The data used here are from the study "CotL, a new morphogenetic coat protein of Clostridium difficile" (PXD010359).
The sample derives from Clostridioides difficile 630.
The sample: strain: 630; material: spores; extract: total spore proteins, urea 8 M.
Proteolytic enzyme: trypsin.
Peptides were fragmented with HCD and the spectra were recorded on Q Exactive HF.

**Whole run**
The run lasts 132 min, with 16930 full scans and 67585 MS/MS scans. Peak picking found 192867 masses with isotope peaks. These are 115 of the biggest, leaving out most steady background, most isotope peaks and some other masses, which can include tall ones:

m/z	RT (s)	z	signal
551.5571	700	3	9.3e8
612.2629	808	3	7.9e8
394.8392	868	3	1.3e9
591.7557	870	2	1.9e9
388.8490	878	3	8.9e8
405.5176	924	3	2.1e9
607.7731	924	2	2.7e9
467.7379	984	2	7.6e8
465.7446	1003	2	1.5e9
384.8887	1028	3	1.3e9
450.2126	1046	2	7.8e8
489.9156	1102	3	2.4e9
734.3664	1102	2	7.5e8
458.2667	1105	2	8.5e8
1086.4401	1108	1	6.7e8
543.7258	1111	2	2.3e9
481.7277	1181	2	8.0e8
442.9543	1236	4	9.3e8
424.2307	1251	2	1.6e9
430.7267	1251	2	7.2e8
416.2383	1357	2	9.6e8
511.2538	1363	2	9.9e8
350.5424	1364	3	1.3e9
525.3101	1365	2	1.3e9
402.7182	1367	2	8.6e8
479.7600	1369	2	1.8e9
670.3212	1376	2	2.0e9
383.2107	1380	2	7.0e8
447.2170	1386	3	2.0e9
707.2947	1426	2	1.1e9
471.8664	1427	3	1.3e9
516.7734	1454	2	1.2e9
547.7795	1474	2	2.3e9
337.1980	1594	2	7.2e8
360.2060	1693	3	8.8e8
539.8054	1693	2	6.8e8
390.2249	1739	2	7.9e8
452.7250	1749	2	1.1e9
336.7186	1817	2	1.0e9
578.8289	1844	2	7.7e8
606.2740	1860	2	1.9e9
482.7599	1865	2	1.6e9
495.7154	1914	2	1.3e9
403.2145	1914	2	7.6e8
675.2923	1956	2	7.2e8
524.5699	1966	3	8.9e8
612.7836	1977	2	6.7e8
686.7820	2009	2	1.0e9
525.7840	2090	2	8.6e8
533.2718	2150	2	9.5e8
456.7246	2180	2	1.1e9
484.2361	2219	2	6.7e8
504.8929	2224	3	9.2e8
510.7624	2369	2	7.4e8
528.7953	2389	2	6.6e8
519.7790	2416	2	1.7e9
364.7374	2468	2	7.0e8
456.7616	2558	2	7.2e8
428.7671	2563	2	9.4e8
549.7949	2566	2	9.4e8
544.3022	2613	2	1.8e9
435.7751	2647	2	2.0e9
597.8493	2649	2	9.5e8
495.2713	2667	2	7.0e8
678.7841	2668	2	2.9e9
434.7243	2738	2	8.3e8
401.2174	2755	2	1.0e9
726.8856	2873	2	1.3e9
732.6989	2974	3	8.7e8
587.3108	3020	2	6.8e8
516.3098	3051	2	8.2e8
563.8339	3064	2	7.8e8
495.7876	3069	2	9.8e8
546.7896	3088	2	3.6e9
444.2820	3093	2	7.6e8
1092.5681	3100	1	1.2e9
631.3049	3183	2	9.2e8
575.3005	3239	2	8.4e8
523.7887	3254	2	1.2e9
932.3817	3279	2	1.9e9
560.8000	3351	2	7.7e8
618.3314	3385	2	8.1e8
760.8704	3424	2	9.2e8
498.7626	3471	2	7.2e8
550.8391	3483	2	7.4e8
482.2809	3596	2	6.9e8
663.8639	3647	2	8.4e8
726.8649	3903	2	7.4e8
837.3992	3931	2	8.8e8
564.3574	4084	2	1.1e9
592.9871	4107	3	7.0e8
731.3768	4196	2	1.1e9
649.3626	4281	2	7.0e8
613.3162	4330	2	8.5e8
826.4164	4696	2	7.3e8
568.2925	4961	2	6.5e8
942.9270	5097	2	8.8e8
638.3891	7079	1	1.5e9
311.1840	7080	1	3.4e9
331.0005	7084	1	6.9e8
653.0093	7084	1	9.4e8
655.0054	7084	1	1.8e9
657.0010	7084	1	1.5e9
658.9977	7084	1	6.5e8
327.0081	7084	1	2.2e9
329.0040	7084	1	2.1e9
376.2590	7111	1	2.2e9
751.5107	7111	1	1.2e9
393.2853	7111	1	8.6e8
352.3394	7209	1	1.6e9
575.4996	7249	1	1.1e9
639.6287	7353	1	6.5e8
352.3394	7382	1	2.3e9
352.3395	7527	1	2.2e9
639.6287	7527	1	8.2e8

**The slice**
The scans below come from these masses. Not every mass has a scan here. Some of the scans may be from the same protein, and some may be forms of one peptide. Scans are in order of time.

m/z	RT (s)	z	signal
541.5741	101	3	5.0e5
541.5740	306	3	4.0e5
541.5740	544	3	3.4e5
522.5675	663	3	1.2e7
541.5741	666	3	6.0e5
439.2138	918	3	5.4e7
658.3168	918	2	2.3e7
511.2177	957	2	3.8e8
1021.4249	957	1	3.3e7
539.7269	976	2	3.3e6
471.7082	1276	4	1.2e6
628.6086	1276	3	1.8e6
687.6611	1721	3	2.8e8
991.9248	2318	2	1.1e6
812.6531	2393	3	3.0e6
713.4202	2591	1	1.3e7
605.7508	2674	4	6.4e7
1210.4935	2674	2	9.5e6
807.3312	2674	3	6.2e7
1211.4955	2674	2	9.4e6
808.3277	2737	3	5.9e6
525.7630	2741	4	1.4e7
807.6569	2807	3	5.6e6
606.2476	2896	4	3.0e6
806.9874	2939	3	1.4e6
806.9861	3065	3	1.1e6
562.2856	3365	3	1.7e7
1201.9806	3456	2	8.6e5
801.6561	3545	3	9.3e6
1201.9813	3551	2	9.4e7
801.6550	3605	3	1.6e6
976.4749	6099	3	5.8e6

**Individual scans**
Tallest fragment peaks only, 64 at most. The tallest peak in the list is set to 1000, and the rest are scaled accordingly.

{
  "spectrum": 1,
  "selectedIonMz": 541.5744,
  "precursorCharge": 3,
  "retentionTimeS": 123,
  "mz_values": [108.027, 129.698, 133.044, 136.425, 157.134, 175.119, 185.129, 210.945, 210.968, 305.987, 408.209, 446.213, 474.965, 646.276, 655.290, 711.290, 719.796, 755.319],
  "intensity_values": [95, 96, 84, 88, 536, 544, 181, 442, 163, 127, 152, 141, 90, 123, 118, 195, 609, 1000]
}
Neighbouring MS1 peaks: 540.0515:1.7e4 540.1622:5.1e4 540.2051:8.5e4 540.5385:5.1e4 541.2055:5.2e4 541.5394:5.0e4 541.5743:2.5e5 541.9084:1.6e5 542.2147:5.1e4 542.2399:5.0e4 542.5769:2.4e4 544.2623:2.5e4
Ranked matches:
1. LAEEC(cam)EDRH(cam)NHR, 15%
2. LAEEC(cam)EDRHNH(cam)R, 15%
From: YmaF family (BN1095_1300077, A0A031WGR9), if the peptide is right
Peak annotations for the leading candidate: 133.044 = imm(C(cam)), 157.134 = a2, 175.119 = y1, 185.129 = b2, 408.209 = y3-H2O, 446.213 = y6++, 646.276 = y9-H2O++, 711.290 = y10-NH3++, 719.796 = y10++, 755.319 = y11++

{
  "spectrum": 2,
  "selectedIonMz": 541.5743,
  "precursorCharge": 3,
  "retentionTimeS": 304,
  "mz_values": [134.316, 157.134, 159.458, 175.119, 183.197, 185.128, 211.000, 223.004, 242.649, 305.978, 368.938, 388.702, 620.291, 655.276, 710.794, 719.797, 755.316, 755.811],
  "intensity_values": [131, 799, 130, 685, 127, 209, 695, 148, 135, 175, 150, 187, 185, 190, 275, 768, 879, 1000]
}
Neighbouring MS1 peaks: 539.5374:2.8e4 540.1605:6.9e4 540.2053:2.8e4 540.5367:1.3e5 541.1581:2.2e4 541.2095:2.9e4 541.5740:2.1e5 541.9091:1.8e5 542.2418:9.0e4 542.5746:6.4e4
Ranked matches:
1. LAEEC(cam)EDRH(cam)NHR, 35%
2. LAEEC(cam)EDRHNH(cam)R, 35%
From: YmaF family (BN1095_1300077, A0A031WGR9), if the peptide is right
Peak annotations for the leading candidate: 157.134 = a2, 175.119 = y1, 185.128 = b2, 388.702 = y5++, 655.276 = y9++, 710.794 = y10-H2O++, 719.797 = y10++, 755.316 = y11++, 755.811 = y11++ isotope

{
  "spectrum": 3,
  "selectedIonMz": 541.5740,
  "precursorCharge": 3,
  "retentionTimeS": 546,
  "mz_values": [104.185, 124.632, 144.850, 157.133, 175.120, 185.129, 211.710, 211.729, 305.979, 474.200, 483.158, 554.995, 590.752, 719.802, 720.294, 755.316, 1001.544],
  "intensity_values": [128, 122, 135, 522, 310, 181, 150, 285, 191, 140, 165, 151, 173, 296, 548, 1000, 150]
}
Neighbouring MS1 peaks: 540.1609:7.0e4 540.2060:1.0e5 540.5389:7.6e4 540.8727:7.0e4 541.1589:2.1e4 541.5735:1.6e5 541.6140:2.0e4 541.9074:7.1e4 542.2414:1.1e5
Ranked matches:
1. LAEEC(cam)EDRH(cam)NHR, 15%
2. LAEEC(cam)EDRHNH(cam)R, 15%
From: YmaF family (BN1095_1300077, A0A031WGR9), if the peptide is right
Peak annotations for the leading candidate: 157.133 = a2, 175.120 = y1, 185.129 = b2, 590.752 = y8++, 719.802 = y10++, 755.316 = y11++

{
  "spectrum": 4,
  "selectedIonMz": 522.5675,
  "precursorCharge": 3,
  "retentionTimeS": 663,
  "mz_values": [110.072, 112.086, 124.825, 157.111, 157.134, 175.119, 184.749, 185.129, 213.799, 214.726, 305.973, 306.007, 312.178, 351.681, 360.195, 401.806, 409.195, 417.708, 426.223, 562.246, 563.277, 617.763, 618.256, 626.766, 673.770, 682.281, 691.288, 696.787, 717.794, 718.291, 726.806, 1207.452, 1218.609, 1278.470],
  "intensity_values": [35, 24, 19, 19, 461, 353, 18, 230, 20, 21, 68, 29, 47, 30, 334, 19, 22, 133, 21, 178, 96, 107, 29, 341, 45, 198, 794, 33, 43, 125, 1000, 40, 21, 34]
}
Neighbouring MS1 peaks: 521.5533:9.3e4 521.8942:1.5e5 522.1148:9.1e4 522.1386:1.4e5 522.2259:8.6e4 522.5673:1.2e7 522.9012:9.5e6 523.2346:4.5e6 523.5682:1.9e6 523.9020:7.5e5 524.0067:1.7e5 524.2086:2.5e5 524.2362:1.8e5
Ranked matches:
1. LAEEC(cam)EDRHNHR, 99%
From: YmaF family (BN1095_1300077, A0A031WGR9)
Peak annotations: 110.072 = imm(H), 112.086 = imm(R-NH3), 157.111 = y1-H2O, 157.134 = a2, 175.119 = y1, 185.129 = b2, 312.178 = y2, 351.681 = y5-NH3++, 360.195 = y5++, 409.195 = y3-NH3, 417.708 = y6++, 426.223 = y3, 562.246 = y8++, 563.277 = y4, 617.763 = y9-H2O++, 618.256 = y9-NH3++, 626.766 = y9++, 682.281 = y10-H2O++, 691.288 = y10++, 718.291 = y11-NH3++, 726.806 = y11++

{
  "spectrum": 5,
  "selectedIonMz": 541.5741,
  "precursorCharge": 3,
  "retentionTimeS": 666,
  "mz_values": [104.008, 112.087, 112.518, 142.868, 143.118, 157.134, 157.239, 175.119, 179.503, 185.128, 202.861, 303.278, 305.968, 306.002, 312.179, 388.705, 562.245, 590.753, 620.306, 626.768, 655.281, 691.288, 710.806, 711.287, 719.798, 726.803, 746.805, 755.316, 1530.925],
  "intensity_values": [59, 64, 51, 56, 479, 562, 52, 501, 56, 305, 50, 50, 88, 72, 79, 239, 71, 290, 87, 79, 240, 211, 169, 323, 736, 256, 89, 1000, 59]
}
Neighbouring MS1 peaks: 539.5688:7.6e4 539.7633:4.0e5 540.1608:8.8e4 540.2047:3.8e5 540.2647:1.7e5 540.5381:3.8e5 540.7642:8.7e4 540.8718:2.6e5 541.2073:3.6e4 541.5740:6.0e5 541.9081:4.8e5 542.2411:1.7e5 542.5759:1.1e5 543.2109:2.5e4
Compared with scan 4, the neutral mass is about 57.02 Da heavier. The peaks in common include scan 4's b2, y1 and y2. Moved by the same mass, divided by the ion's charge: that scan's y4 to 620.306, y5++ to 388.705, y8++ to 590.753, y9++ to 655.281, y10++ to 719.798.
Ranked matches:
1. LAEEC(cam)EDRH(cam)NHR, 65%
2. LAEEC(cam)EDRHNH(cam)R, 5%
From: YmaF family (BN1095_1300077, A0A031WGR9), if the peptide is right
Peak annotations for the leading candidate: 112.087 = imm(R-NH3), 157.134 = a2, 175.119 = y1, 185.128 = b2, 312.179 = y2, 388.705 = y5++, 590.753 = y8++, 620.306 = y4, 655.281 = y9++, 711.287 = y10-NH3++, 719.798 = y10++, 746.805 = y11-NH3++, 755.316 = y11++

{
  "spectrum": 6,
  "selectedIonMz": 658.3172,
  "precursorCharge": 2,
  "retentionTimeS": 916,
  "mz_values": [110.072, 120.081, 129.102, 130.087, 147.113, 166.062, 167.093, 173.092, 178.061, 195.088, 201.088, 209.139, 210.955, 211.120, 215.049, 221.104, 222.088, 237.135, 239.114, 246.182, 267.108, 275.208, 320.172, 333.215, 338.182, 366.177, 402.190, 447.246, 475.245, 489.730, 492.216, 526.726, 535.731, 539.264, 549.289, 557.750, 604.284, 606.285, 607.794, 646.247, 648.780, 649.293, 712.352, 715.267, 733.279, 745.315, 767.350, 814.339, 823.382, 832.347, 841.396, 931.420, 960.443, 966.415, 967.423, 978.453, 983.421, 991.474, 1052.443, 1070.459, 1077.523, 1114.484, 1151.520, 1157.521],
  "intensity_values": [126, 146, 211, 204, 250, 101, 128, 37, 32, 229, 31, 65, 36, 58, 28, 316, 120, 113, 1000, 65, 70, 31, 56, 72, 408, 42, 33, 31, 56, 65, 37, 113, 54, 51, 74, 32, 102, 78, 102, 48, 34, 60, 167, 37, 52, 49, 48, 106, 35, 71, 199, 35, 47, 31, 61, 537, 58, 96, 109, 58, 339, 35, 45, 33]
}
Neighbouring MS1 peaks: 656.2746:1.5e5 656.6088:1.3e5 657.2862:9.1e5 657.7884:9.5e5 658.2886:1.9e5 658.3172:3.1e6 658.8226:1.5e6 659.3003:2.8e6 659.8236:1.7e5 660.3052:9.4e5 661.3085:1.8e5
Ranked matches:
1. THVHEYSESVK, 99%
From: YmaF family (BN1095_1300077, A0A031WGR9)
Peak annotations: 110.072 = imm(H), 129.102 = y1-H2O, 130.087 = y1-NH3, 147.113 = y1, 209.139 = int(HV-CO), 211.120 = a2, 221.104 = b2-H2O, 237.135 = int(HV), 239.114 = b2, 246.182 = y2, 267.108 = int(HE), 320.172 = b3-H2O, 333.215 = y3, 338.182 = b3, 366.177 = int(VHE), 447.246 = a4, 475.245 = b4, 489.730 = y8++, 492.216 = b8++, 526.726 = b9-H2O++, 535.731 = b9++, 539.264 = y9++, 549.289 = y5, 604.284 = b5, 607.794 = y10++, 712.352 = y6, 767.350 = b6, 823.382 = y7-H2O, 841.396 = y7, 960.443 = y8-H2O, 978.453 = y8, 983.421 = b8, 1052.443 = b9-H2O, 1070.459 = b9, 1077.523 = y9, 1151.520 = b10-H2O

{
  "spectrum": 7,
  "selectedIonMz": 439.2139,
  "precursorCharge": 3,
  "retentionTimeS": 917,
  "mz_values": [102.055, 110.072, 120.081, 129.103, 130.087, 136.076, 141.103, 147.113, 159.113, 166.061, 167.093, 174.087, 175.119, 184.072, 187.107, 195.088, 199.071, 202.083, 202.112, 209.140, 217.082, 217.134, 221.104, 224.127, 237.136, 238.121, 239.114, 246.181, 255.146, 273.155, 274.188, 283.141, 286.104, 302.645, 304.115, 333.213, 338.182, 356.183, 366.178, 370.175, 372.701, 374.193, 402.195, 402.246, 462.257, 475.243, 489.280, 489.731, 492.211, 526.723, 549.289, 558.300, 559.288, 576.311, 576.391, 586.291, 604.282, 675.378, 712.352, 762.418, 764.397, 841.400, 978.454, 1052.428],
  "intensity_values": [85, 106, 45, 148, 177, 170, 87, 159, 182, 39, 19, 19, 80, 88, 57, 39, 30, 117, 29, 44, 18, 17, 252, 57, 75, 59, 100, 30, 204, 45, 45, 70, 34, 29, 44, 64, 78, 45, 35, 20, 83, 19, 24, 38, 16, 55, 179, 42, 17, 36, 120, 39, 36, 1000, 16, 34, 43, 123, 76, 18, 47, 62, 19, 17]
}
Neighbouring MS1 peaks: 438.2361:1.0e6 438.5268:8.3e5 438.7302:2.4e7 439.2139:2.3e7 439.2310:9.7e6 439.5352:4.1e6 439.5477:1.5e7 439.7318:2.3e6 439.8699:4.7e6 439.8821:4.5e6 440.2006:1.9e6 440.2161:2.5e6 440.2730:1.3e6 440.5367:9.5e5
Same neutral mass as scan 6, at another charge and at about the same time. Recurring here: scan 6's y1, y2, y3, y5, y6, y7, y8 and y8++.
Ranked matches:
1. THVHEYSESVK, 99%
From: YmaF family (BN1095_1300077, A0A031WGR9)
Peak annotations: 102.055 = imm(E), 110.072 = imm(H), 129.103 = y1-H2O, 130.087 = y1-NH3, 136.076 = imm(Y), 147.113 = y1, 221.104 = b2-H2O, 238.121 = b4++, 239.114 = b2, 246.181 = y2, 286.104 = int(SES-H2O), 302.645 = b5++, 304.115 = int(SES), 333.213 = y3, 338.182 = b3, 366.178 = int(VHE), 374.193 = int(HVH), 462.257 = y4, 475.243 = b4, 489.731 = y8++, 492.211 = b8++, 526.723 = b9-H2O++, 549.289 = y5, 604.282 = b5, 712.352 = y6, 841.400 = y7, 978.454 = y8

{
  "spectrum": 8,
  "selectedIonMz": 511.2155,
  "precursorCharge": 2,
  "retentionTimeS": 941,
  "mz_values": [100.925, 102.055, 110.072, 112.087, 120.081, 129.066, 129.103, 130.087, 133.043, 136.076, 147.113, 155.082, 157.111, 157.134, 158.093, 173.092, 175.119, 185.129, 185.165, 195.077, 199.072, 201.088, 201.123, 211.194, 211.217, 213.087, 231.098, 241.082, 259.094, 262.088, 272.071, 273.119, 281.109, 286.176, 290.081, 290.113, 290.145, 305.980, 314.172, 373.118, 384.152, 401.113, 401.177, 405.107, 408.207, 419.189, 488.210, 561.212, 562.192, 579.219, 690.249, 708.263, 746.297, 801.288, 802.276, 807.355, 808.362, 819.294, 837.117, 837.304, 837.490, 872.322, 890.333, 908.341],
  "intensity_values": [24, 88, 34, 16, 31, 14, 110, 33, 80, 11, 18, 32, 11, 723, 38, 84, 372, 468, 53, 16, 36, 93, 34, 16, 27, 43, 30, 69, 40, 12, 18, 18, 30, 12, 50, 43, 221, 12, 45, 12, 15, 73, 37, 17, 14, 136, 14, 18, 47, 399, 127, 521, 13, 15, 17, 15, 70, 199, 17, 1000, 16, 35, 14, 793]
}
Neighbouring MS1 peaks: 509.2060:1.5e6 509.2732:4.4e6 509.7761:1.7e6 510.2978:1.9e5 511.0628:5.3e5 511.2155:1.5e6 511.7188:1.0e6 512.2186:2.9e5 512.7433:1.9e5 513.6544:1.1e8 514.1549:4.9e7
Against scan 4, the neutral mass is about 544.26 Da lighter. The peaks in common include that scan's b2 and y1. Moved by the same mass, divided by the ion's charge: scan 4's y8++ to 290.113 (y4++ here).
Ranked matches:
1. LAEEC(cam)EDR, 99%
From: YmaF family (BN1095_1300077, A0A031WGR9)
Peak annotations: 102.055 = imm(E), 112.087 = imm(R-NH3), 133.043 = imm(C(cam)), 157.134 = a2, 158.093 = y1-NH3, 173.092 = int(AE-CO), 175.119 = y1, 185.129 = b2, 201.088 = int(AE), 231.098 = int(EE-CO), 241.082 = int(EE-H2O), 259.094 = int(EE), 262.088 = int(EC(cam)-CO), 272.071 = int(EC(cam)-H2O), 273.119 = y2-NH3, 281.109 = y4-H2O++, 286.176 = a3, 290.081 = int(EC(cam)), 290.113 = y4++, 290.145 = y2, 314.172 = b3, 401.177 = y3-H2O, 405.107 = int(C(cam)ED), 419.189 = y3, 561.212 = y4-H2O, 562.192 = y4-NH3, 579.219 = y4, 690.249 = y5-H2O, 708.263 = y5, 819.294 = y6-H2O, 837.304 = y6, 890.333 = y7-H2O, 908.341 = y7

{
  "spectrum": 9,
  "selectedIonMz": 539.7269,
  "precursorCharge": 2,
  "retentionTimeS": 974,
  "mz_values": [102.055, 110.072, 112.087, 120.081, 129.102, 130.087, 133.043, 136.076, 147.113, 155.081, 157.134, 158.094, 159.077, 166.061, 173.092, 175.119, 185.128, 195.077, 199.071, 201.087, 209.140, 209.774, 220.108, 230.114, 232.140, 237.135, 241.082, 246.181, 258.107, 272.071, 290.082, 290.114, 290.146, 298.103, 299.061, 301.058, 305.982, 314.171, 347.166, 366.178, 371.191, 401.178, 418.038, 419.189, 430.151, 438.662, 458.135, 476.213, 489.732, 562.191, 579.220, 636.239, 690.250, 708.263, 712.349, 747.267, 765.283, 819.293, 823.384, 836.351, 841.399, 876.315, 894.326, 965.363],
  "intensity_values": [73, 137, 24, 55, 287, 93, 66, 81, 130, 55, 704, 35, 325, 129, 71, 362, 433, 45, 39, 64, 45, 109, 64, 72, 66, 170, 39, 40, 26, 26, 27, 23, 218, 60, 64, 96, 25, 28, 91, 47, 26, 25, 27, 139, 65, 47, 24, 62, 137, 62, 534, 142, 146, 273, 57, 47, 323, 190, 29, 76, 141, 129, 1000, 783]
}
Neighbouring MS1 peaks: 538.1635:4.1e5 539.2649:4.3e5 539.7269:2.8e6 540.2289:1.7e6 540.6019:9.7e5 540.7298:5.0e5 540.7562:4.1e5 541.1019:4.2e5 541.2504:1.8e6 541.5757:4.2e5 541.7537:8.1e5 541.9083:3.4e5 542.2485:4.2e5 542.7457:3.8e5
Ranked matches:
1. LAEE(cam)C(cam)EDR, 40%
2. LAE(cam)EC(cam)EDR, 35%
From: YmaF family (BN1095_1300077, A0A031WGR9), if the peptide is right
Peak annotations for the leading candidate: 102.055 = imm(E), 112.087 = imm(R-NH3), 133.043 = imm(C(cam)), 157.134 = a2, 158.094 = y1-NH3, 173.092 = int(AE-CO), 175.119 = y1, 185.128 = b2, 201.087 = int(AE), 272.071 = int(C(cam)E-H2O), 290.082 = int(C(cam)E), 290.114 = y4++, 290.146 = y2, 314.171 = b3, 401.178 = y3-H2O, 419.189 = y3, 438.662 = y6-H2O++, 562.191 = y4-NH3, 579.220 = y4, 747.267 = y5-H2O, 765.283 = y5, 876.315 = y6-H2O, 894.326 = y6, 965.363 = y7

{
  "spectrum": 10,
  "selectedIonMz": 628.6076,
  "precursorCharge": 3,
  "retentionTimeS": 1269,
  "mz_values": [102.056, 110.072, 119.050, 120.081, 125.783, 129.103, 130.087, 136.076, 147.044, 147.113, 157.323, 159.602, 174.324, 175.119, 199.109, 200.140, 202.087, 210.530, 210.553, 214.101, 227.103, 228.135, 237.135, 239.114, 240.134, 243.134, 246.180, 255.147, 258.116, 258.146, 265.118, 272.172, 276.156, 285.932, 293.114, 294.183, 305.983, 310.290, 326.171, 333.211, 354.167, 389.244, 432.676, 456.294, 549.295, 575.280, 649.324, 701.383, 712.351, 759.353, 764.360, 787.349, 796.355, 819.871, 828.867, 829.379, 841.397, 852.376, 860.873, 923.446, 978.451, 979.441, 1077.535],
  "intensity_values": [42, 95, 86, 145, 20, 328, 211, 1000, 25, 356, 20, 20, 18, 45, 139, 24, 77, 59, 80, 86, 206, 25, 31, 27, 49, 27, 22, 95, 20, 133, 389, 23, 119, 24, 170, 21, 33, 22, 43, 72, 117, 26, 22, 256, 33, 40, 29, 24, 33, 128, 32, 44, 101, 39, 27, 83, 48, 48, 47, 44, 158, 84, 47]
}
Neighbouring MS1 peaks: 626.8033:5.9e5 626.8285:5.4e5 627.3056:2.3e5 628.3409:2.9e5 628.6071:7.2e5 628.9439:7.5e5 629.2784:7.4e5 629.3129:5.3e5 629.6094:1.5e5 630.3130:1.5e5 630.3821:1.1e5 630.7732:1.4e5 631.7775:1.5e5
Compared with scan 7, the neutral mass is about 568.18 Da heavier. Shared peaks include that scan's y1, y2, y3, y5, y6, y7 and y8.
Ranked matches:
1. YEEM(ox)THVHEYSESVK, 99%
From: YmaF family (BN1095_1300077, A0A031WGR9)
Peak annotations: 102.056 = imm(E), 110.072 = imm(H), 129.103 = y1-H2O, 130.087 = y1-NH3, 136.076 = imm(Y), 147.113 = y1, 237.135 = int(HV), 239.114 = int(TH), 246.180 = y2, 265.118 = a2, 293.114 = b2, 333.211 = y3, 549.295 = y5, 649.324 = y11-H2O++, 712.351 = y6, 764.360 = y13-CH4SO++, 787.349 = y13-H2O++, 796.355 = y13++, 841.397 = y7, 852.376 = y14-NH3++, 860.873 = y14++, 978.451 = y8, 1077.535 = y9

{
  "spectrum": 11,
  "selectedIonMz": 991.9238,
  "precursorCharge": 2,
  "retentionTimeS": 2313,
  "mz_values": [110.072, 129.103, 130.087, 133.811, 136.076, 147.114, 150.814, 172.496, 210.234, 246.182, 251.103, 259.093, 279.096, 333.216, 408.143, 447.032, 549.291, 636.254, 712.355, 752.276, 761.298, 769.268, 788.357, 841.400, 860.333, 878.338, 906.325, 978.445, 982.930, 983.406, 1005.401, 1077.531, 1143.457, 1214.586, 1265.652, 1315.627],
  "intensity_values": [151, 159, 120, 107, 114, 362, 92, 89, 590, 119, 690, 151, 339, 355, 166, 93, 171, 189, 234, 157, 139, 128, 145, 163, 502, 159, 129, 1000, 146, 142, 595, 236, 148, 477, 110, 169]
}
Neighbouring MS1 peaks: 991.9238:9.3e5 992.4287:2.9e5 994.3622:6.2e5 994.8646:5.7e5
Against scan 7, this peptide measures about 667.21 Da heavier. The peaks in common include scan 7's y1, y2, y3, y5, y6, y7 and y8. Moved by the same mass, divided by the ion's charge: scan 7's b2 to 906.325 (b7 here), b3 to 1005.401 (b8 here), b5++ to 636.254 (b10++ here).
Ranked matches:
1. DYEEMTHVHEYSESVK, 99%
From: YmaF family (BN1095_1300077, A0A031WGR9)
Peak annotations: 110.072 = imm(H), 129.103 = y1-H2O, 130.087 = y1-NH3, 136.076 = imm(Y), 147.114 = y1, 246.182 = y2, 251.103 = a2, 259.093 = int(EE), 279.096 = b2, 333.216 = y3, 408.143 = b3, 549.291 = y5, 636.254 = b10++, 712.355 = y6, 761.298 = b12++, 769.268 = b6, 788.357 = y13++, 841.400 = y7, 860.333 = b14-H2O++, 878.338 = a7, 906.325 = b7, 978.445 = y8, 982.930 = prec-H2O++, 983.406 = prec-NH3++, 1005.401 = b8, 1077.531 = y9, 1214.586 = y10, 1315.627 = y11

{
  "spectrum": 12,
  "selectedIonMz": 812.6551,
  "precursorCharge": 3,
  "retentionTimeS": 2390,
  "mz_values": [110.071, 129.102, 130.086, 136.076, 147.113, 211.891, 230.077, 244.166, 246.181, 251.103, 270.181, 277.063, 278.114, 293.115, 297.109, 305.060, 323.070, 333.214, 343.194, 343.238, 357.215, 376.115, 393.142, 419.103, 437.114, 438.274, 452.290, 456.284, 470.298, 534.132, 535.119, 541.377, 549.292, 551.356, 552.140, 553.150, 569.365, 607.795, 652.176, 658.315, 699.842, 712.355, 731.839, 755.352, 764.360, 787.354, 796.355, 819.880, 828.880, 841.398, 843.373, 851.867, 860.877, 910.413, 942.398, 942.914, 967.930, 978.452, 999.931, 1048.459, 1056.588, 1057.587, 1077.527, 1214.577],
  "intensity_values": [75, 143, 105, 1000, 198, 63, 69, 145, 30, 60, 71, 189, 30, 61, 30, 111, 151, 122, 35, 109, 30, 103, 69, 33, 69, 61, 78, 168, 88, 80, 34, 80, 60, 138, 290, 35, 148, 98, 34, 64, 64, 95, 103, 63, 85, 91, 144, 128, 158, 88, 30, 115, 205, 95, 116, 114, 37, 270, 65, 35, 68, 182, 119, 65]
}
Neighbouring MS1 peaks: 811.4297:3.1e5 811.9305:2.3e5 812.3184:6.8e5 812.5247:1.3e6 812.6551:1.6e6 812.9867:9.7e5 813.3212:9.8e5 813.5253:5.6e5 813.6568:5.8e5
Relative to scan 10, the neutral mass is about 552.14 Da heavier. Recurring here: that scan's y3, y5, y6, y7, y8, y9, y13++ and y14++.
Ranked matches:
1. C(cam)YNDYEEM(ox)THVHEYSESVK, 90%
From: YmaF family (BN1095_1300077, A0A031WGR9)
Peak annotations: 110.071 = imm(H), 129.102 = y1-H2O, 130.086 = y1-NH3, 136.076 = imm(Y), 147.113 = y1, 230.077 = int(ND), 246.181 = y2, 251.103 = int(YS), 278.114 = int(YN), 293.115 = int(YE), 333.214 = y3, 393.142 = int(YND), 549.292 = y5, 607.795 = y10++, 658.315 = y11++, 699.842 = y12-CH4SO++, 712.355 = y6, 731.839 = y12++, 764.360 = y13-CH4SO++, 787.354 = y13-H2O++, 796.355 = y13++, 828.880 = y14-CH4SO++, 841.398 = y7, 851.867 = y14-H2O++, 860.877 = y14++, 910.413 = y15-CH4SO++, 942.398 = y15++, 967.930 = y16-CH4SO++, 978.452 = y8, 999.931 = y16++, 1077.527 = y9, 1214.577 = y10

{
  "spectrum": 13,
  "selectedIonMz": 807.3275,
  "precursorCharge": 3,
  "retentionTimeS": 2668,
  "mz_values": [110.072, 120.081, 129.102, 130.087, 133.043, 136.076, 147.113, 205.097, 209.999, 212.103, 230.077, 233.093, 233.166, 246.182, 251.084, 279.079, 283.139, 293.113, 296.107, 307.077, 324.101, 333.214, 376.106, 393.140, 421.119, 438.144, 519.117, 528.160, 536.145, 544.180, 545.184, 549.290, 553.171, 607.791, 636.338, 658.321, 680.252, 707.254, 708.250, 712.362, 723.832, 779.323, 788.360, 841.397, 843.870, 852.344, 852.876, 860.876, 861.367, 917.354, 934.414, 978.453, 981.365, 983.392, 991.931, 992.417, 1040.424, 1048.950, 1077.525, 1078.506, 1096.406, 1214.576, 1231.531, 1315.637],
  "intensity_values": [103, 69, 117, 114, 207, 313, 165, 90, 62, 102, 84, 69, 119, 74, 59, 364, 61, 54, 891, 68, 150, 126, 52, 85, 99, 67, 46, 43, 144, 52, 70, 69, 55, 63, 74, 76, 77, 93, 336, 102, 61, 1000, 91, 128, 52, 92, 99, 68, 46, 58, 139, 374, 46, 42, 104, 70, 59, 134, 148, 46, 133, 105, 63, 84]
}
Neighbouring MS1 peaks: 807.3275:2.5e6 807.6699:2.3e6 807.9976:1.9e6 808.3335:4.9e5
Against scan 12, the neutral mass is about 15.98 Da lighter. The peaks in common include scan 12's y5, y6, y7, y8, y9, y10, y10++ and y11++. Shifted by that mass, divided by the ion's charge: scan 12's y12++ to 723.832, y13++ to 788.360, y14++ to 852.876, y15++ to 934.414, y16++ to 991.931.
Ranked matches:
1. C(cam)YNDYEEMTHVHEYSESVK, 90%
From: YmaF family (BN1095_1300077, A0A031WGR9)
Peak annotations: 110.072 = imm(H), 129.102 = y1-H2O, 130.087 = y1-NH3, 133.043 = a1, 136.076 = imm(Y), 147.113 = y1, 230.077 = int(ND), 246.182 = y2, 293.113 = int(YE), 296.107 = a2, 324.101 = b2, 333.214 = y3, 393.140 = int(YND), 421.119 = b3-NH3, 438.144 = b3, 536.145 = b4-NH3, 549.290 = y5, 553.171 = b4, 607.791 = y10++, 658.321 = y11++, 712.362 = y6, 723.832 = y12++, 788.360 = y13++, 841.397 = y7, 843.870 = y14-H2O++, 852.876 = y14++, 934.414 = y15++, 978.453 = y8, 991.931 = y16++, 1040.424 = y17-NH3++, 1048.950 = y17++, 1077.525 = y9, 1214.576 = y10, 1315.637 = y11

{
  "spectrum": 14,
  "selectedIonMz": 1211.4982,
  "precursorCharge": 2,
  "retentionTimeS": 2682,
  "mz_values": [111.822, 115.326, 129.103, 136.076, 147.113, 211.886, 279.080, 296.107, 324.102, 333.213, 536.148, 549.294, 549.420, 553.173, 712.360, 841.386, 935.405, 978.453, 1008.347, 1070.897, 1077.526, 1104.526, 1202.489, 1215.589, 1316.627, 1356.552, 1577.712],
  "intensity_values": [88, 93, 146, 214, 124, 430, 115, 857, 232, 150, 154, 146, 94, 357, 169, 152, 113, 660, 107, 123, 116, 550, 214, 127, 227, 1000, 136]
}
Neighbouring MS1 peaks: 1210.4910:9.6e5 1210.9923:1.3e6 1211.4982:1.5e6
Ranked matches:
1. C(cam)YNDYEEMTHVHEYSESVK picked at isotope +2, 99%
From: YmaF family (BN1095_1300077, A0A031WGR9)
Peak annotations: 129.103 = y1-H2O, 136.076 = imm(Y), 147.113 = y1, 296.107 = a2, 324.102 = b2, 333.213 = y3, 536.148 = b4-NH3, 549.294 = y5, 553.173 = b4, 712.360 = y6, 841.386 = y7, 978.453 = y8, 1077.526 = y9

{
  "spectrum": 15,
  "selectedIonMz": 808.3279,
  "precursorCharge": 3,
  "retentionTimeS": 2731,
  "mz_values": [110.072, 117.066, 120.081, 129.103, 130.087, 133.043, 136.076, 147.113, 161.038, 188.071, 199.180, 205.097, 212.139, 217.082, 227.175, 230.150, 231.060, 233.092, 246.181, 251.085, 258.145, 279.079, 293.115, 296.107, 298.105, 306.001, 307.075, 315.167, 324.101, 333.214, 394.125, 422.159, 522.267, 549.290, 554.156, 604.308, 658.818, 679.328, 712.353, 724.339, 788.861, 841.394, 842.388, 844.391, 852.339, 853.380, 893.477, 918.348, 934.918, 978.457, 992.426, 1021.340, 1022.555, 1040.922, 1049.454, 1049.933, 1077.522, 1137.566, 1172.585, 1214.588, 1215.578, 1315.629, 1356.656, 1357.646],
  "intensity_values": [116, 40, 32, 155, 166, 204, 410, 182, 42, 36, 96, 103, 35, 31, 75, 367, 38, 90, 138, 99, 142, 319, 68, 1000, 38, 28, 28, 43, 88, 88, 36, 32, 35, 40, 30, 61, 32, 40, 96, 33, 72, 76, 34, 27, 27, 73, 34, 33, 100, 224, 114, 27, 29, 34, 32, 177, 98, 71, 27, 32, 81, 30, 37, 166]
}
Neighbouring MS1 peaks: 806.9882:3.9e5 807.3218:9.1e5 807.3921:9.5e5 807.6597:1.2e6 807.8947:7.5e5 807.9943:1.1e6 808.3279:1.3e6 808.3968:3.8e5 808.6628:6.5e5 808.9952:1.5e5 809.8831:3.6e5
Ranked matches:
1. C(cam)YN(deam)DYEEMTHVHEYSESVK picked at isotope +2, 90%
From: YmaF family (BN1095_1300077, A0A031WGR9)
Peak annotations: 110.072 = imm(H), 129.103 = y1-H2O, 130.087 = y1-NH3, 133.043 = a1, 136.076 = imm(Y), 147.113 = y1, 217.082 = int(SE), 231.060 = int(N(deam)D), 246.181 = y2, 293.115 = int(YE), 296.107 = a2, 324.101 = b2, 333.214 = y3, 394.125 = int(YN(deam)D), 422.159 = int(YEE), 549.290 = y5, 554.156 = b4, 712.353 = y6, 841.394 = y7, 978.457 = y8, 1040.922 = y17-NH3++, 1077.522 = y9, 1214.588 = y10, 1315.629 = y11

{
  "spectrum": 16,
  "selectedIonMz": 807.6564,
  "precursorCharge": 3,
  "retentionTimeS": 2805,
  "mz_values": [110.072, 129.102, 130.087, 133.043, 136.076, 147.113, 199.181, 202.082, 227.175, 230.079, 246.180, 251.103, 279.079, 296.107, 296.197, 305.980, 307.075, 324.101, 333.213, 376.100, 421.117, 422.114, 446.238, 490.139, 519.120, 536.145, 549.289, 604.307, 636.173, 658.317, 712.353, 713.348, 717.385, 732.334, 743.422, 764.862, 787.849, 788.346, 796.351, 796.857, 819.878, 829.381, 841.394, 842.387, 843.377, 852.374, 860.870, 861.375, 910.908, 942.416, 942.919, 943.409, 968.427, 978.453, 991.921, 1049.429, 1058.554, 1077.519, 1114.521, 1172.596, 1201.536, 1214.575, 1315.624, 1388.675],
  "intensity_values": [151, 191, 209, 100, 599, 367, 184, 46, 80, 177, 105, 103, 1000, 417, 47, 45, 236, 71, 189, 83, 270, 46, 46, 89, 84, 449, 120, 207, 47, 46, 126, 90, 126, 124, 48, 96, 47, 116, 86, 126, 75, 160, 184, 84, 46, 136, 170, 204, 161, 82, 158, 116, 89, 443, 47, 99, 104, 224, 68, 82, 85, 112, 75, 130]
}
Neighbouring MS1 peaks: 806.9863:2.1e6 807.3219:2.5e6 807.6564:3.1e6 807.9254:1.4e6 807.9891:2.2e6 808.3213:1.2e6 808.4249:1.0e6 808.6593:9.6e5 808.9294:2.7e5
Compared with scan 13, this peptide measures about 0.99 Da heavier. Recurring here: scan 13's y7, y8, y9, y10, y11, y11++, y13++ and y16++. Shifted by that mass, divided by the ion's charge: that scan's y17++ to 1049.429.
Ranked matches:
1. C(cam)YN(deam)DYEEMTHVHEYSESVK, 90%
From: YmaF family (BN1095_1300077, A0A031WGR9)
Peak annotations: 110.072 = imm(H), 129.102 = y1-H2O, 130.087 = y1-NH3, 133.043 = a1, 136.076 = imm(Y), 147.113 = y1, 246.180 = y2, 251.103 = int(YS), 296.107 = a2, 324.101 = b2, 333.213 = y3, 421.117 = b3-H2O, 536.145 = b4-H2O, 549.289 = y5, 658.317 = y11++, 712.353 = y6, 788.346 = y13++, 841.394 = y7, 978.453 = y8, 991.921 = y16++, 1049.429 = y17++, 1077.519 = y9, 1214.575 = y10, 1315.624 = y11

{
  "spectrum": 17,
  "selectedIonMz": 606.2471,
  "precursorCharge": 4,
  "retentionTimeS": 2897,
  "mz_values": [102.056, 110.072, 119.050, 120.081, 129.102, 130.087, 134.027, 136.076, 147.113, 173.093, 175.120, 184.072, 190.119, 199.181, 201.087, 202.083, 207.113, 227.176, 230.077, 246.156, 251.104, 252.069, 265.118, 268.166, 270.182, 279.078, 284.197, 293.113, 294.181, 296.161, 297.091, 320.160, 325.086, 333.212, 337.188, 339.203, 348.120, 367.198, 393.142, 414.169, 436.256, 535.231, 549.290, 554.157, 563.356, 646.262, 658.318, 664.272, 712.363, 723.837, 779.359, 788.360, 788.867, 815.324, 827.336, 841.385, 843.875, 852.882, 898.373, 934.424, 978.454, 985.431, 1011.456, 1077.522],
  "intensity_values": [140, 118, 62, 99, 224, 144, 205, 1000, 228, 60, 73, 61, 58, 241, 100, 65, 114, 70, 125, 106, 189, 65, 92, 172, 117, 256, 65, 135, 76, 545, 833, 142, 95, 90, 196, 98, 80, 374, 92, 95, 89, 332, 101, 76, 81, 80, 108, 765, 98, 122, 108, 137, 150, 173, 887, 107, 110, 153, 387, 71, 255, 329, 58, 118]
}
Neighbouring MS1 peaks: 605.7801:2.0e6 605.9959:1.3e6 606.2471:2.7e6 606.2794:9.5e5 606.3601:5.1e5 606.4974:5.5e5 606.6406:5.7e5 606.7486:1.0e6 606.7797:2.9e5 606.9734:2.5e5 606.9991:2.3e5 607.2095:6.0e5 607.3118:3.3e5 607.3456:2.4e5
Ranked matches:
1. C(cam)YN(deam)DYEEMTHVHEYSESVK picked at isotope +1, 90%
From: YmaF family (BN1095_1300077, A0A031WGR9)
Peak annotations: 102.056 = imm(E), 110.072 = imm(H), 129.102 = y1-H2O, 130.087 = y1-NH3, 136.076 = imm(Y), 147.113 = y1, 333.212 = y3, 549.290 = y5, 554.157 = b4, 658.318 = y11++, 723.837 = y12++, 779.359 = y13-H2O++, 788.360 = y13++, 788.867 = y13++ isotope, 843.875 = y14-H2O++, 852.882 = y14++, 978.454 = y8, 1077.522 = y9

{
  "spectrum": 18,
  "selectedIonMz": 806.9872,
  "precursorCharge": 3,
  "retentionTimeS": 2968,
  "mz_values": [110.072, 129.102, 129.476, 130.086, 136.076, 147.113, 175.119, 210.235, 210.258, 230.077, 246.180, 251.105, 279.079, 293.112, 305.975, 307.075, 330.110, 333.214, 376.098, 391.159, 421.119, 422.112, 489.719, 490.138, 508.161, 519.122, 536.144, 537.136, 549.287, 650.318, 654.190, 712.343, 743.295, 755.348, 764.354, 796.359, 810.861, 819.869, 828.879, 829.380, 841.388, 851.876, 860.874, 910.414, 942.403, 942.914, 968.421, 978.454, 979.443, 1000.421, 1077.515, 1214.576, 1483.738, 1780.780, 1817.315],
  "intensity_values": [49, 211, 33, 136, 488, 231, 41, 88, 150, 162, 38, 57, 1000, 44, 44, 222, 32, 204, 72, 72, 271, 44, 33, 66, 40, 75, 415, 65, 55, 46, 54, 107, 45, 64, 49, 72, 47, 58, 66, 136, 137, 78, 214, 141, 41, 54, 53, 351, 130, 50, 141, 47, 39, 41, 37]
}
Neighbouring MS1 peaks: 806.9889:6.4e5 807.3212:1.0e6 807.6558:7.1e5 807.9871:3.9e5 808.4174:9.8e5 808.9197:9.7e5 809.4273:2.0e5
Relative to scan 12, the neutral mass is about 17.00 Da lighter. Recurring here: scan 12's y6, y7, y8, y9, y10, y13++, y14++ and y15++.
Ranked matches:
1. C(pyrocam)YNDYEEM(ox)THVHEYSESVK, 75%
From: YmaF family (BN1095_1300077, A0A031WGR9), if the peptide is right
Peak annotations: 110.072 = imm(H), 129.102 = y1-H2O, 130.086 = y1-NH3, 136.076 = imm(Y), 147.113 = y1, 230.077 = int(ND), 246.180 = y2, 279.079 = a2, 293.112 = int(YE), 307.075 = b2, 333.214 = y3, 421.119 = b3, 519.122 = b4-NH3, 536.144 = b4, 549.287 = y5, 712.343 = y6, 764.354 = y13-CH4SO++, 796.359 = y13++, 828.879 = y14-CH4SO++, 841.388 = y7, 851.876 = y14-H2O++, 860.874 = y14++, 910.414 = y15-CH4SO++, 942.403 = y15++, 978.454 = y8, 1077.515 = y9, 1214.576 = y10

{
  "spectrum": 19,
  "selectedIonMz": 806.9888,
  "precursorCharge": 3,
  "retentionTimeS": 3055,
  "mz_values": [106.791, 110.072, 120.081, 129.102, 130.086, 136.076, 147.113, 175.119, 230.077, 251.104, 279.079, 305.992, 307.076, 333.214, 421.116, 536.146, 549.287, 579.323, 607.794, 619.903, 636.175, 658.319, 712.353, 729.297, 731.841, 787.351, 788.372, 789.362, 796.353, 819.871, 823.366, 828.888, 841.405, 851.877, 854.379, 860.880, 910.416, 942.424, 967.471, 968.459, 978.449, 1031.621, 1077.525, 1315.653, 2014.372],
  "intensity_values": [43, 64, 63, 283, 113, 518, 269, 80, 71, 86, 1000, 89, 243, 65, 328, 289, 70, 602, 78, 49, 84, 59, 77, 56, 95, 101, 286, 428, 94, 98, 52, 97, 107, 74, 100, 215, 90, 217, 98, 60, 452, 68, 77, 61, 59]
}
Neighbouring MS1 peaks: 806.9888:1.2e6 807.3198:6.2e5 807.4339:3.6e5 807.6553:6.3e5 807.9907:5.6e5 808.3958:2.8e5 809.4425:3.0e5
Compared with scan 12, the neutral mass is about 17.00 Da lighter. Shared peaks include scan 12's y7, y8, y9, y10++, y11++, y12++, y13++ and y14++.
Ranked matches:
1. C(pyrocam)YNDYEEM(ox)THVHEYSESVK, 75%
From: YmaF family (BN1095_1300077, A0A031WGR9), if the peptide is right
Peak annotations: 110.072 = imm(H), 129.102 = y1-H2O, 130.086 = y1-NH3, 136.076 = imm(Y), 147.113 = y1, 230.077 = int(ND), 251.104 = int(YS), 279.079 = a2, 307.076 = b2, 333.214 = y3, 421.116 = b3, 536.146 = b4, 549.287 = y5, 607.794 = y10++, 658.319 = y11++, 712.353 = y6, 731.841 = y12++, 787.351 = y13-H2O++, 796.353 = y13++, 841.405 = y7, 851.877 = y14-H2O++, 860.880 = y14++, 910.416 = y15-CH4SO++, 942.424 = y15++, 978.449 = y8, 1077.525 = y9

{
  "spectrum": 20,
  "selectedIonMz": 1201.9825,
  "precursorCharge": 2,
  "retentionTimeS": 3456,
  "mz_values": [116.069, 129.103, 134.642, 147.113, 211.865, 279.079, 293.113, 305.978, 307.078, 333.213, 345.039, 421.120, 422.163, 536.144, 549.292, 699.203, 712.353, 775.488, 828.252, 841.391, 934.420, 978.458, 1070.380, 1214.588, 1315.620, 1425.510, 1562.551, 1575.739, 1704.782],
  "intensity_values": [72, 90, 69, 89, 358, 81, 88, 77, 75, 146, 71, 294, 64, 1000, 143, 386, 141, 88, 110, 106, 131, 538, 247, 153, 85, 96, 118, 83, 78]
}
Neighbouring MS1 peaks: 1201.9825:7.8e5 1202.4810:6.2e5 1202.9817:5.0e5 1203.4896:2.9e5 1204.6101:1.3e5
Compared with scan 13, this peptide measures about 17.01 Da lighter. Shared peaks include that scan's y3, y5, y6, y7, y8, y10, y11 and y15++.
Ranked matches:
1. C(pyrocam)YNDYEEMTHVHEYSESVK, 75%
From: YmaF family (BN1095_1300077, A0A031WGR9), if the peptide is right
Peak annotations: 129.103 = y1-H2O, 147.113 = y1, 279.079 = a2, 293.113 = int(YE), 307.078 = b2, 333.213 = y3, 421.120 = b3, 536.144 = b4, 549.292 = y5, 699.203 = b5, 712.353 = y6, 828.252 = b6, 841.391 = y7, 934.420 = y15++, 978.458 = y8, 1070.380 = b17-H2O++, 1214.588 = y10, 1315.620 = y11, 1425.510 = b11, 1562.551 = b12, 1575.739 = y13, 1704.782 = y14

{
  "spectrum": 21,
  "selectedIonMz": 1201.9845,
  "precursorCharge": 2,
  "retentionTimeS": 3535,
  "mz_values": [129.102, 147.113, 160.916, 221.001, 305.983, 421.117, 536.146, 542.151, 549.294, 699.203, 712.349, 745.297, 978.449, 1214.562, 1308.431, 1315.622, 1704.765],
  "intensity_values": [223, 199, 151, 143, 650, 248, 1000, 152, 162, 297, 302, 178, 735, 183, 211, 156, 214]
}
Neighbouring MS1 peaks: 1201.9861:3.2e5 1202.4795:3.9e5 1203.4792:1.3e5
Relative to scan 13, this peptide measures about 17.01 Da lighter. Recurring here: that scan's y1, y5, y6, y8, y10 and y11.
Ranked matches:
1. C(cam)YN(-nh3)DYEEMTHVHEYSESVK, 75%
From: YmaF family (BN1095_1300077, A0A031WGR9), if the peptide is right
Peak annotations: 129.102 = y1-H2O, 147.113 = y1, 421.117 = b3, 536.146 = b4, 549.294 = y5, 699.203 = b5, 712.349 = y6, 978.449 = y8, 1214.562 = y10, 1308.431 = b10-H2O, 1315.622 = y11, 1704.765 = y14

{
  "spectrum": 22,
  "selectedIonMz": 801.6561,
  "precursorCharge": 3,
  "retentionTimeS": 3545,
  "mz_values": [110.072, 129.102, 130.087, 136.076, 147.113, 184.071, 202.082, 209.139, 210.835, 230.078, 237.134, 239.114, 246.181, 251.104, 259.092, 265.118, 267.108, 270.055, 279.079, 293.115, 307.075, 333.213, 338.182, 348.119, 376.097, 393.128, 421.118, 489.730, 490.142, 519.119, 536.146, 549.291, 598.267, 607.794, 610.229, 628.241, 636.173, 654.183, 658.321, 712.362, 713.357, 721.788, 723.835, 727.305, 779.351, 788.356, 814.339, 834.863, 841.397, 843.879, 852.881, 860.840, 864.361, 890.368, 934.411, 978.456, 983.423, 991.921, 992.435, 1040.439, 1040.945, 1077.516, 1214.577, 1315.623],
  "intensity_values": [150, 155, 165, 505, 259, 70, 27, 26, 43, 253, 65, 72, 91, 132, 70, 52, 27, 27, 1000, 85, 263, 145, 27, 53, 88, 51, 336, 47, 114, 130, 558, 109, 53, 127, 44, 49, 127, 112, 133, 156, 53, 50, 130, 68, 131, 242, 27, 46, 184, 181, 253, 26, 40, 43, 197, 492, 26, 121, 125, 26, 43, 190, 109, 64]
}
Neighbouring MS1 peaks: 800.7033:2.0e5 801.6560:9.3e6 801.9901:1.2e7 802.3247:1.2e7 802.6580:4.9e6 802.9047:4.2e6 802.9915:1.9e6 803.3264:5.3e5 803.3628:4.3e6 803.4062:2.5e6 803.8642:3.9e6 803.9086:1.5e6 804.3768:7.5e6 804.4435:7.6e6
Relative to scan 13, the neutral mass is about 17.01 Da lighter. The peaks in common include that scan's y10++, y11, y11++, y12++, y13++, y14++, y15++ and y16++. Moved by the same mass, divided by the ion's charge: scan 13's b4 to 536.146, y17++ to 1040.439.
Ranked matches:
1. C(cam)YN(-nh3)DYEEMTHVHEYSESVK, 70%
From: YmaF family (BN1095_1300077, A0A031WGR9), if the peptide is right
Peak annotations: 110.072 = imm(H), 129.102 = y1-H2O, 130.087 = y1-NH3, 136.076 = imm(Y), 147.113 = y1, 209.139 = int(HV-CO), 237.134 = int(HV), 239.114 = int(TH), 246.181 = y2, 251.104 = int(YS), 259.092 = int(EE), 265.118 = int(YE-CO), 267.108 = int(HE), 293.115 = int(YE), 333.213 = y3, 338.182 = int(THV), 393.128 = a3, 421.118 = b3, 489.730 = y8++, 519.119 = b4-NH3, 536.146 = b4, 549.291 = y5, 607.794 = y10++, 658.321 = y11++, 712.362 = y6, 723.835 = y12++, 779.351 = y13-H2O++, 788.356 = y13++, 841.397 = y7, 843.879 = y14-H2O++, 852.881 = y14++, 934.411 = y15++, 978.456 = y8, 983.423 = y16-NH3++, 991.921 = y16++, 1040.439 = y17++, 1040.945 = y17++ isotope, 1077.516 = y9, 1214.577 = y10, 1315.623 = y11

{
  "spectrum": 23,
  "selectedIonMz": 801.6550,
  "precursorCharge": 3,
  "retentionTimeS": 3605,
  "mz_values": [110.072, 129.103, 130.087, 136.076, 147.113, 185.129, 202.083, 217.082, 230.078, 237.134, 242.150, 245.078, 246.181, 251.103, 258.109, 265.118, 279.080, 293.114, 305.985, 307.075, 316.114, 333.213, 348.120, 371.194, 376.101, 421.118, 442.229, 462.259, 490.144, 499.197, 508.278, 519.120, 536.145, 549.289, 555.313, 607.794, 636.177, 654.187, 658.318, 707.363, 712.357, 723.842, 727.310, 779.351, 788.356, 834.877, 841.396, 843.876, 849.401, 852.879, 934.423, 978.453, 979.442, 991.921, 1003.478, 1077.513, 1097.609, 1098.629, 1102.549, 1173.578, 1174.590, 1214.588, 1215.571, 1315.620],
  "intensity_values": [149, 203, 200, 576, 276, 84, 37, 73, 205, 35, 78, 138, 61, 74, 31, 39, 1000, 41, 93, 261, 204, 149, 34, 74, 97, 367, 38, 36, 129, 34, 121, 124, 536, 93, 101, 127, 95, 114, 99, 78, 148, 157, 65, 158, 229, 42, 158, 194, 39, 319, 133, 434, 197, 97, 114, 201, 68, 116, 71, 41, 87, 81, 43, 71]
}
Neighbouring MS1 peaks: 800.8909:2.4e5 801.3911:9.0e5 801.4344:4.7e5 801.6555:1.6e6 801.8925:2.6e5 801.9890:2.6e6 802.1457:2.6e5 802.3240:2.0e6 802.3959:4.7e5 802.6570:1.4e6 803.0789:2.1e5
Against scan 13, the neutral mass is about 17.02 Da lighter. The peaks in common include that scan's y10, y10++, y11, y11++, y12++, y13++, y14++ and y16++. Shifted by that mass: scan 13's b2 to 307.075, b3 to 421.118, b4 to 536.145.
Ranked matches:
1. C(pyrocam)YNDYEEMTHVHEYSESVK, 75%
From: YmaF family (BN1095_1300077, A0A031WGR9), if the peptide is right
Peak annotations: 110.072 = imm(H), 129.103 = y1-H2O, 130.087 = y1-NH3, 136.076 = imm(Y), 147.113 = y1, 202.083 = int(ND-CO), 217.082 = int(SE), 230.078 = int(ND), 237.134 = int(HV), 246.181 = y2, 251.103 = int(YS), 265.118 = int(YE-CO), 279.080 = a2, 293.114 = int(YE), 307.075 = b2, 333.213 = y3, 421.118 = b3, 462.259 = y4, 499.197 = int(EMTH), 519.120 = b4-NH3, 536.145 = b4, 549.289 = y5, 607.794 = y10++, 658.318 = y11++, 712.357 = y6, 723.842 = y12++, 779.351 = y13-H2O++, 788.356 = y13++, 841.396 = y7, 843.876 = y14-H2O++, 852.879 = y14++, 978.453 = y8, 991.921 = y16++, 1077.513 = y9, 1214.588 = y10, 1315.620 = y11

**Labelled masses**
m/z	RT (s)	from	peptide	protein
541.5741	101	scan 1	LAEEC(cam)EDRH(cam)NHR (only a guess)	YmaF family (A0A031WGR9), if the peptide is right
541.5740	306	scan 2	LAEEC(cam)EDRH(cam)NHR (only a guess)	YmaF family (A0A031WGR9), if the peptide is right
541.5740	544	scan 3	LAEEC(cam)EDRH(cam)NHR (only a guess)	YmaF family (A0A031WGR9), if the peptide is right
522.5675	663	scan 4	LAEEC(cam)EDRHNHR	YmaF family (A0A031WGR9)
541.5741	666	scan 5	LAEEC(cam)EDRH(cam)NHR (uncertain)	YmaF family (A0A031WGR9), if the peptide is right
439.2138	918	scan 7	THVHEYSESVK	YmaF family (A0A031WGR9)
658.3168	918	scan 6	THVHEYSESVK	YmaF family (A0A031WGR9)
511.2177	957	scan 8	LAEEC(cam)EDR	YmaF family (A0A031WGR9)
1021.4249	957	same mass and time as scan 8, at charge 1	LAEEC(cam)EDR	YmaF family (A0A031WGR9)
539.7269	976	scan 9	LAEE(cam)C(cam)EDR (only a guess)	YmaF family (A0A031WGR9), if the peptide is right
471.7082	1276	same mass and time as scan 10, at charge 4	YEEM(ox)THVHEYSESVK	YmaF family (A0A031WGR9)
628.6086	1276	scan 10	YEEM(ox)THVHEYSESVK	YmaF family (A0A031WGR9)
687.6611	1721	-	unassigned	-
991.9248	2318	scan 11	DYEEMTHVHEYSESVK	YmaF family (A0A031WGR9)
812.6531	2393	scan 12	C(cam)YNDYEEM(ox)THVHEYSESVK	YmaF family (A0A031WGR9)
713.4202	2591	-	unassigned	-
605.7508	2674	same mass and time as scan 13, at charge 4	C(cam)YNDYEEMTHVHEYSESVK	YmaF family (A0A031WGR9)
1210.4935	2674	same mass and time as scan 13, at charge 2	C(cam)YNDYEEMTHVHEYSESVK	YmaF family (A0A031WGR9)
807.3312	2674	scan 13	C(cam)YNDYEEMTHVHEYSESVK	YmaF family (A0A031WGR9)
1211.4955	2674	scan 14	C(cam)YNDYEEMTHVHEYSESVK picked at isotope +2	YmaF family (A0A031WGR9)
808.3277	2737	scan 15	C(cam)YN(deam)DYEEMTHVHEYSESVK picked at isotope +2	YmaF family (A0A031WGR9)
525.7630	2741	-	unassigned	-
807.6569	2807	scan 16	C(cam)YN(deam)DYEEMTHVHEYSESVK	YmaF family (A0A031WGR9)
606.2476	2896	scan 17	C(cam)YN(deam)DYEEMTHVHEYSESVK picked at isotope +1	YmaF family (A0A031WGR9)
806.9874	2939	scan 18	C(pyrocam)YNDYEEM(ox)THVHEYSESVK (uncertain)	YmaF family (A0A031WGR9), if the peptide is right
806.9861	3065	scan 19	C(pyrocam)YNDYEEM(ox)THVHEYSESVK (uncertain)	YmaF family (A0A031WGR9), if the peptide is right
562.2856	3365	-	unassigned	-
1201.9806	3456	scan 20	C(pyrocam)YNDYEEMTHVHEYSESVK (uncertain)	YmaF family (A0A031WGR9), if the peptide is right
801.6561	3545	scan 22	C(cam)YN(-nh3)DYEEMTHVHEYSESVK (uncertain)	YmaF family (A0A031WGR9), if the peptide is right
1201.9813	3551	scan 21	C(cam)YN(-nh3)DYEEMTHVHEYSESVK (uncertain)	YmaF family (A0A031WGR9), if the peptide is right
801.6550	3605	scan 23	C(pyrocam)YNDYEEMTHVHEYSESVK (uncertain)	YmaF family (A0A031WGR9), if the peptide is right
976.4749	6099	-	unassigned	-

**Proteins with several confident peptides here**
- Scans 4, 6, 7, 8, 10, 11, 12, 13, 14, 15, 16 and 17: 6 peptides of YmaF family (BN1095_1300077, A0A031WGR9). These scans cover residues 25-55 of its 134 residues. Scans 1, 2, 3, 5, 9, 18, 19, 20, 21, 22 and 23 may belong here too.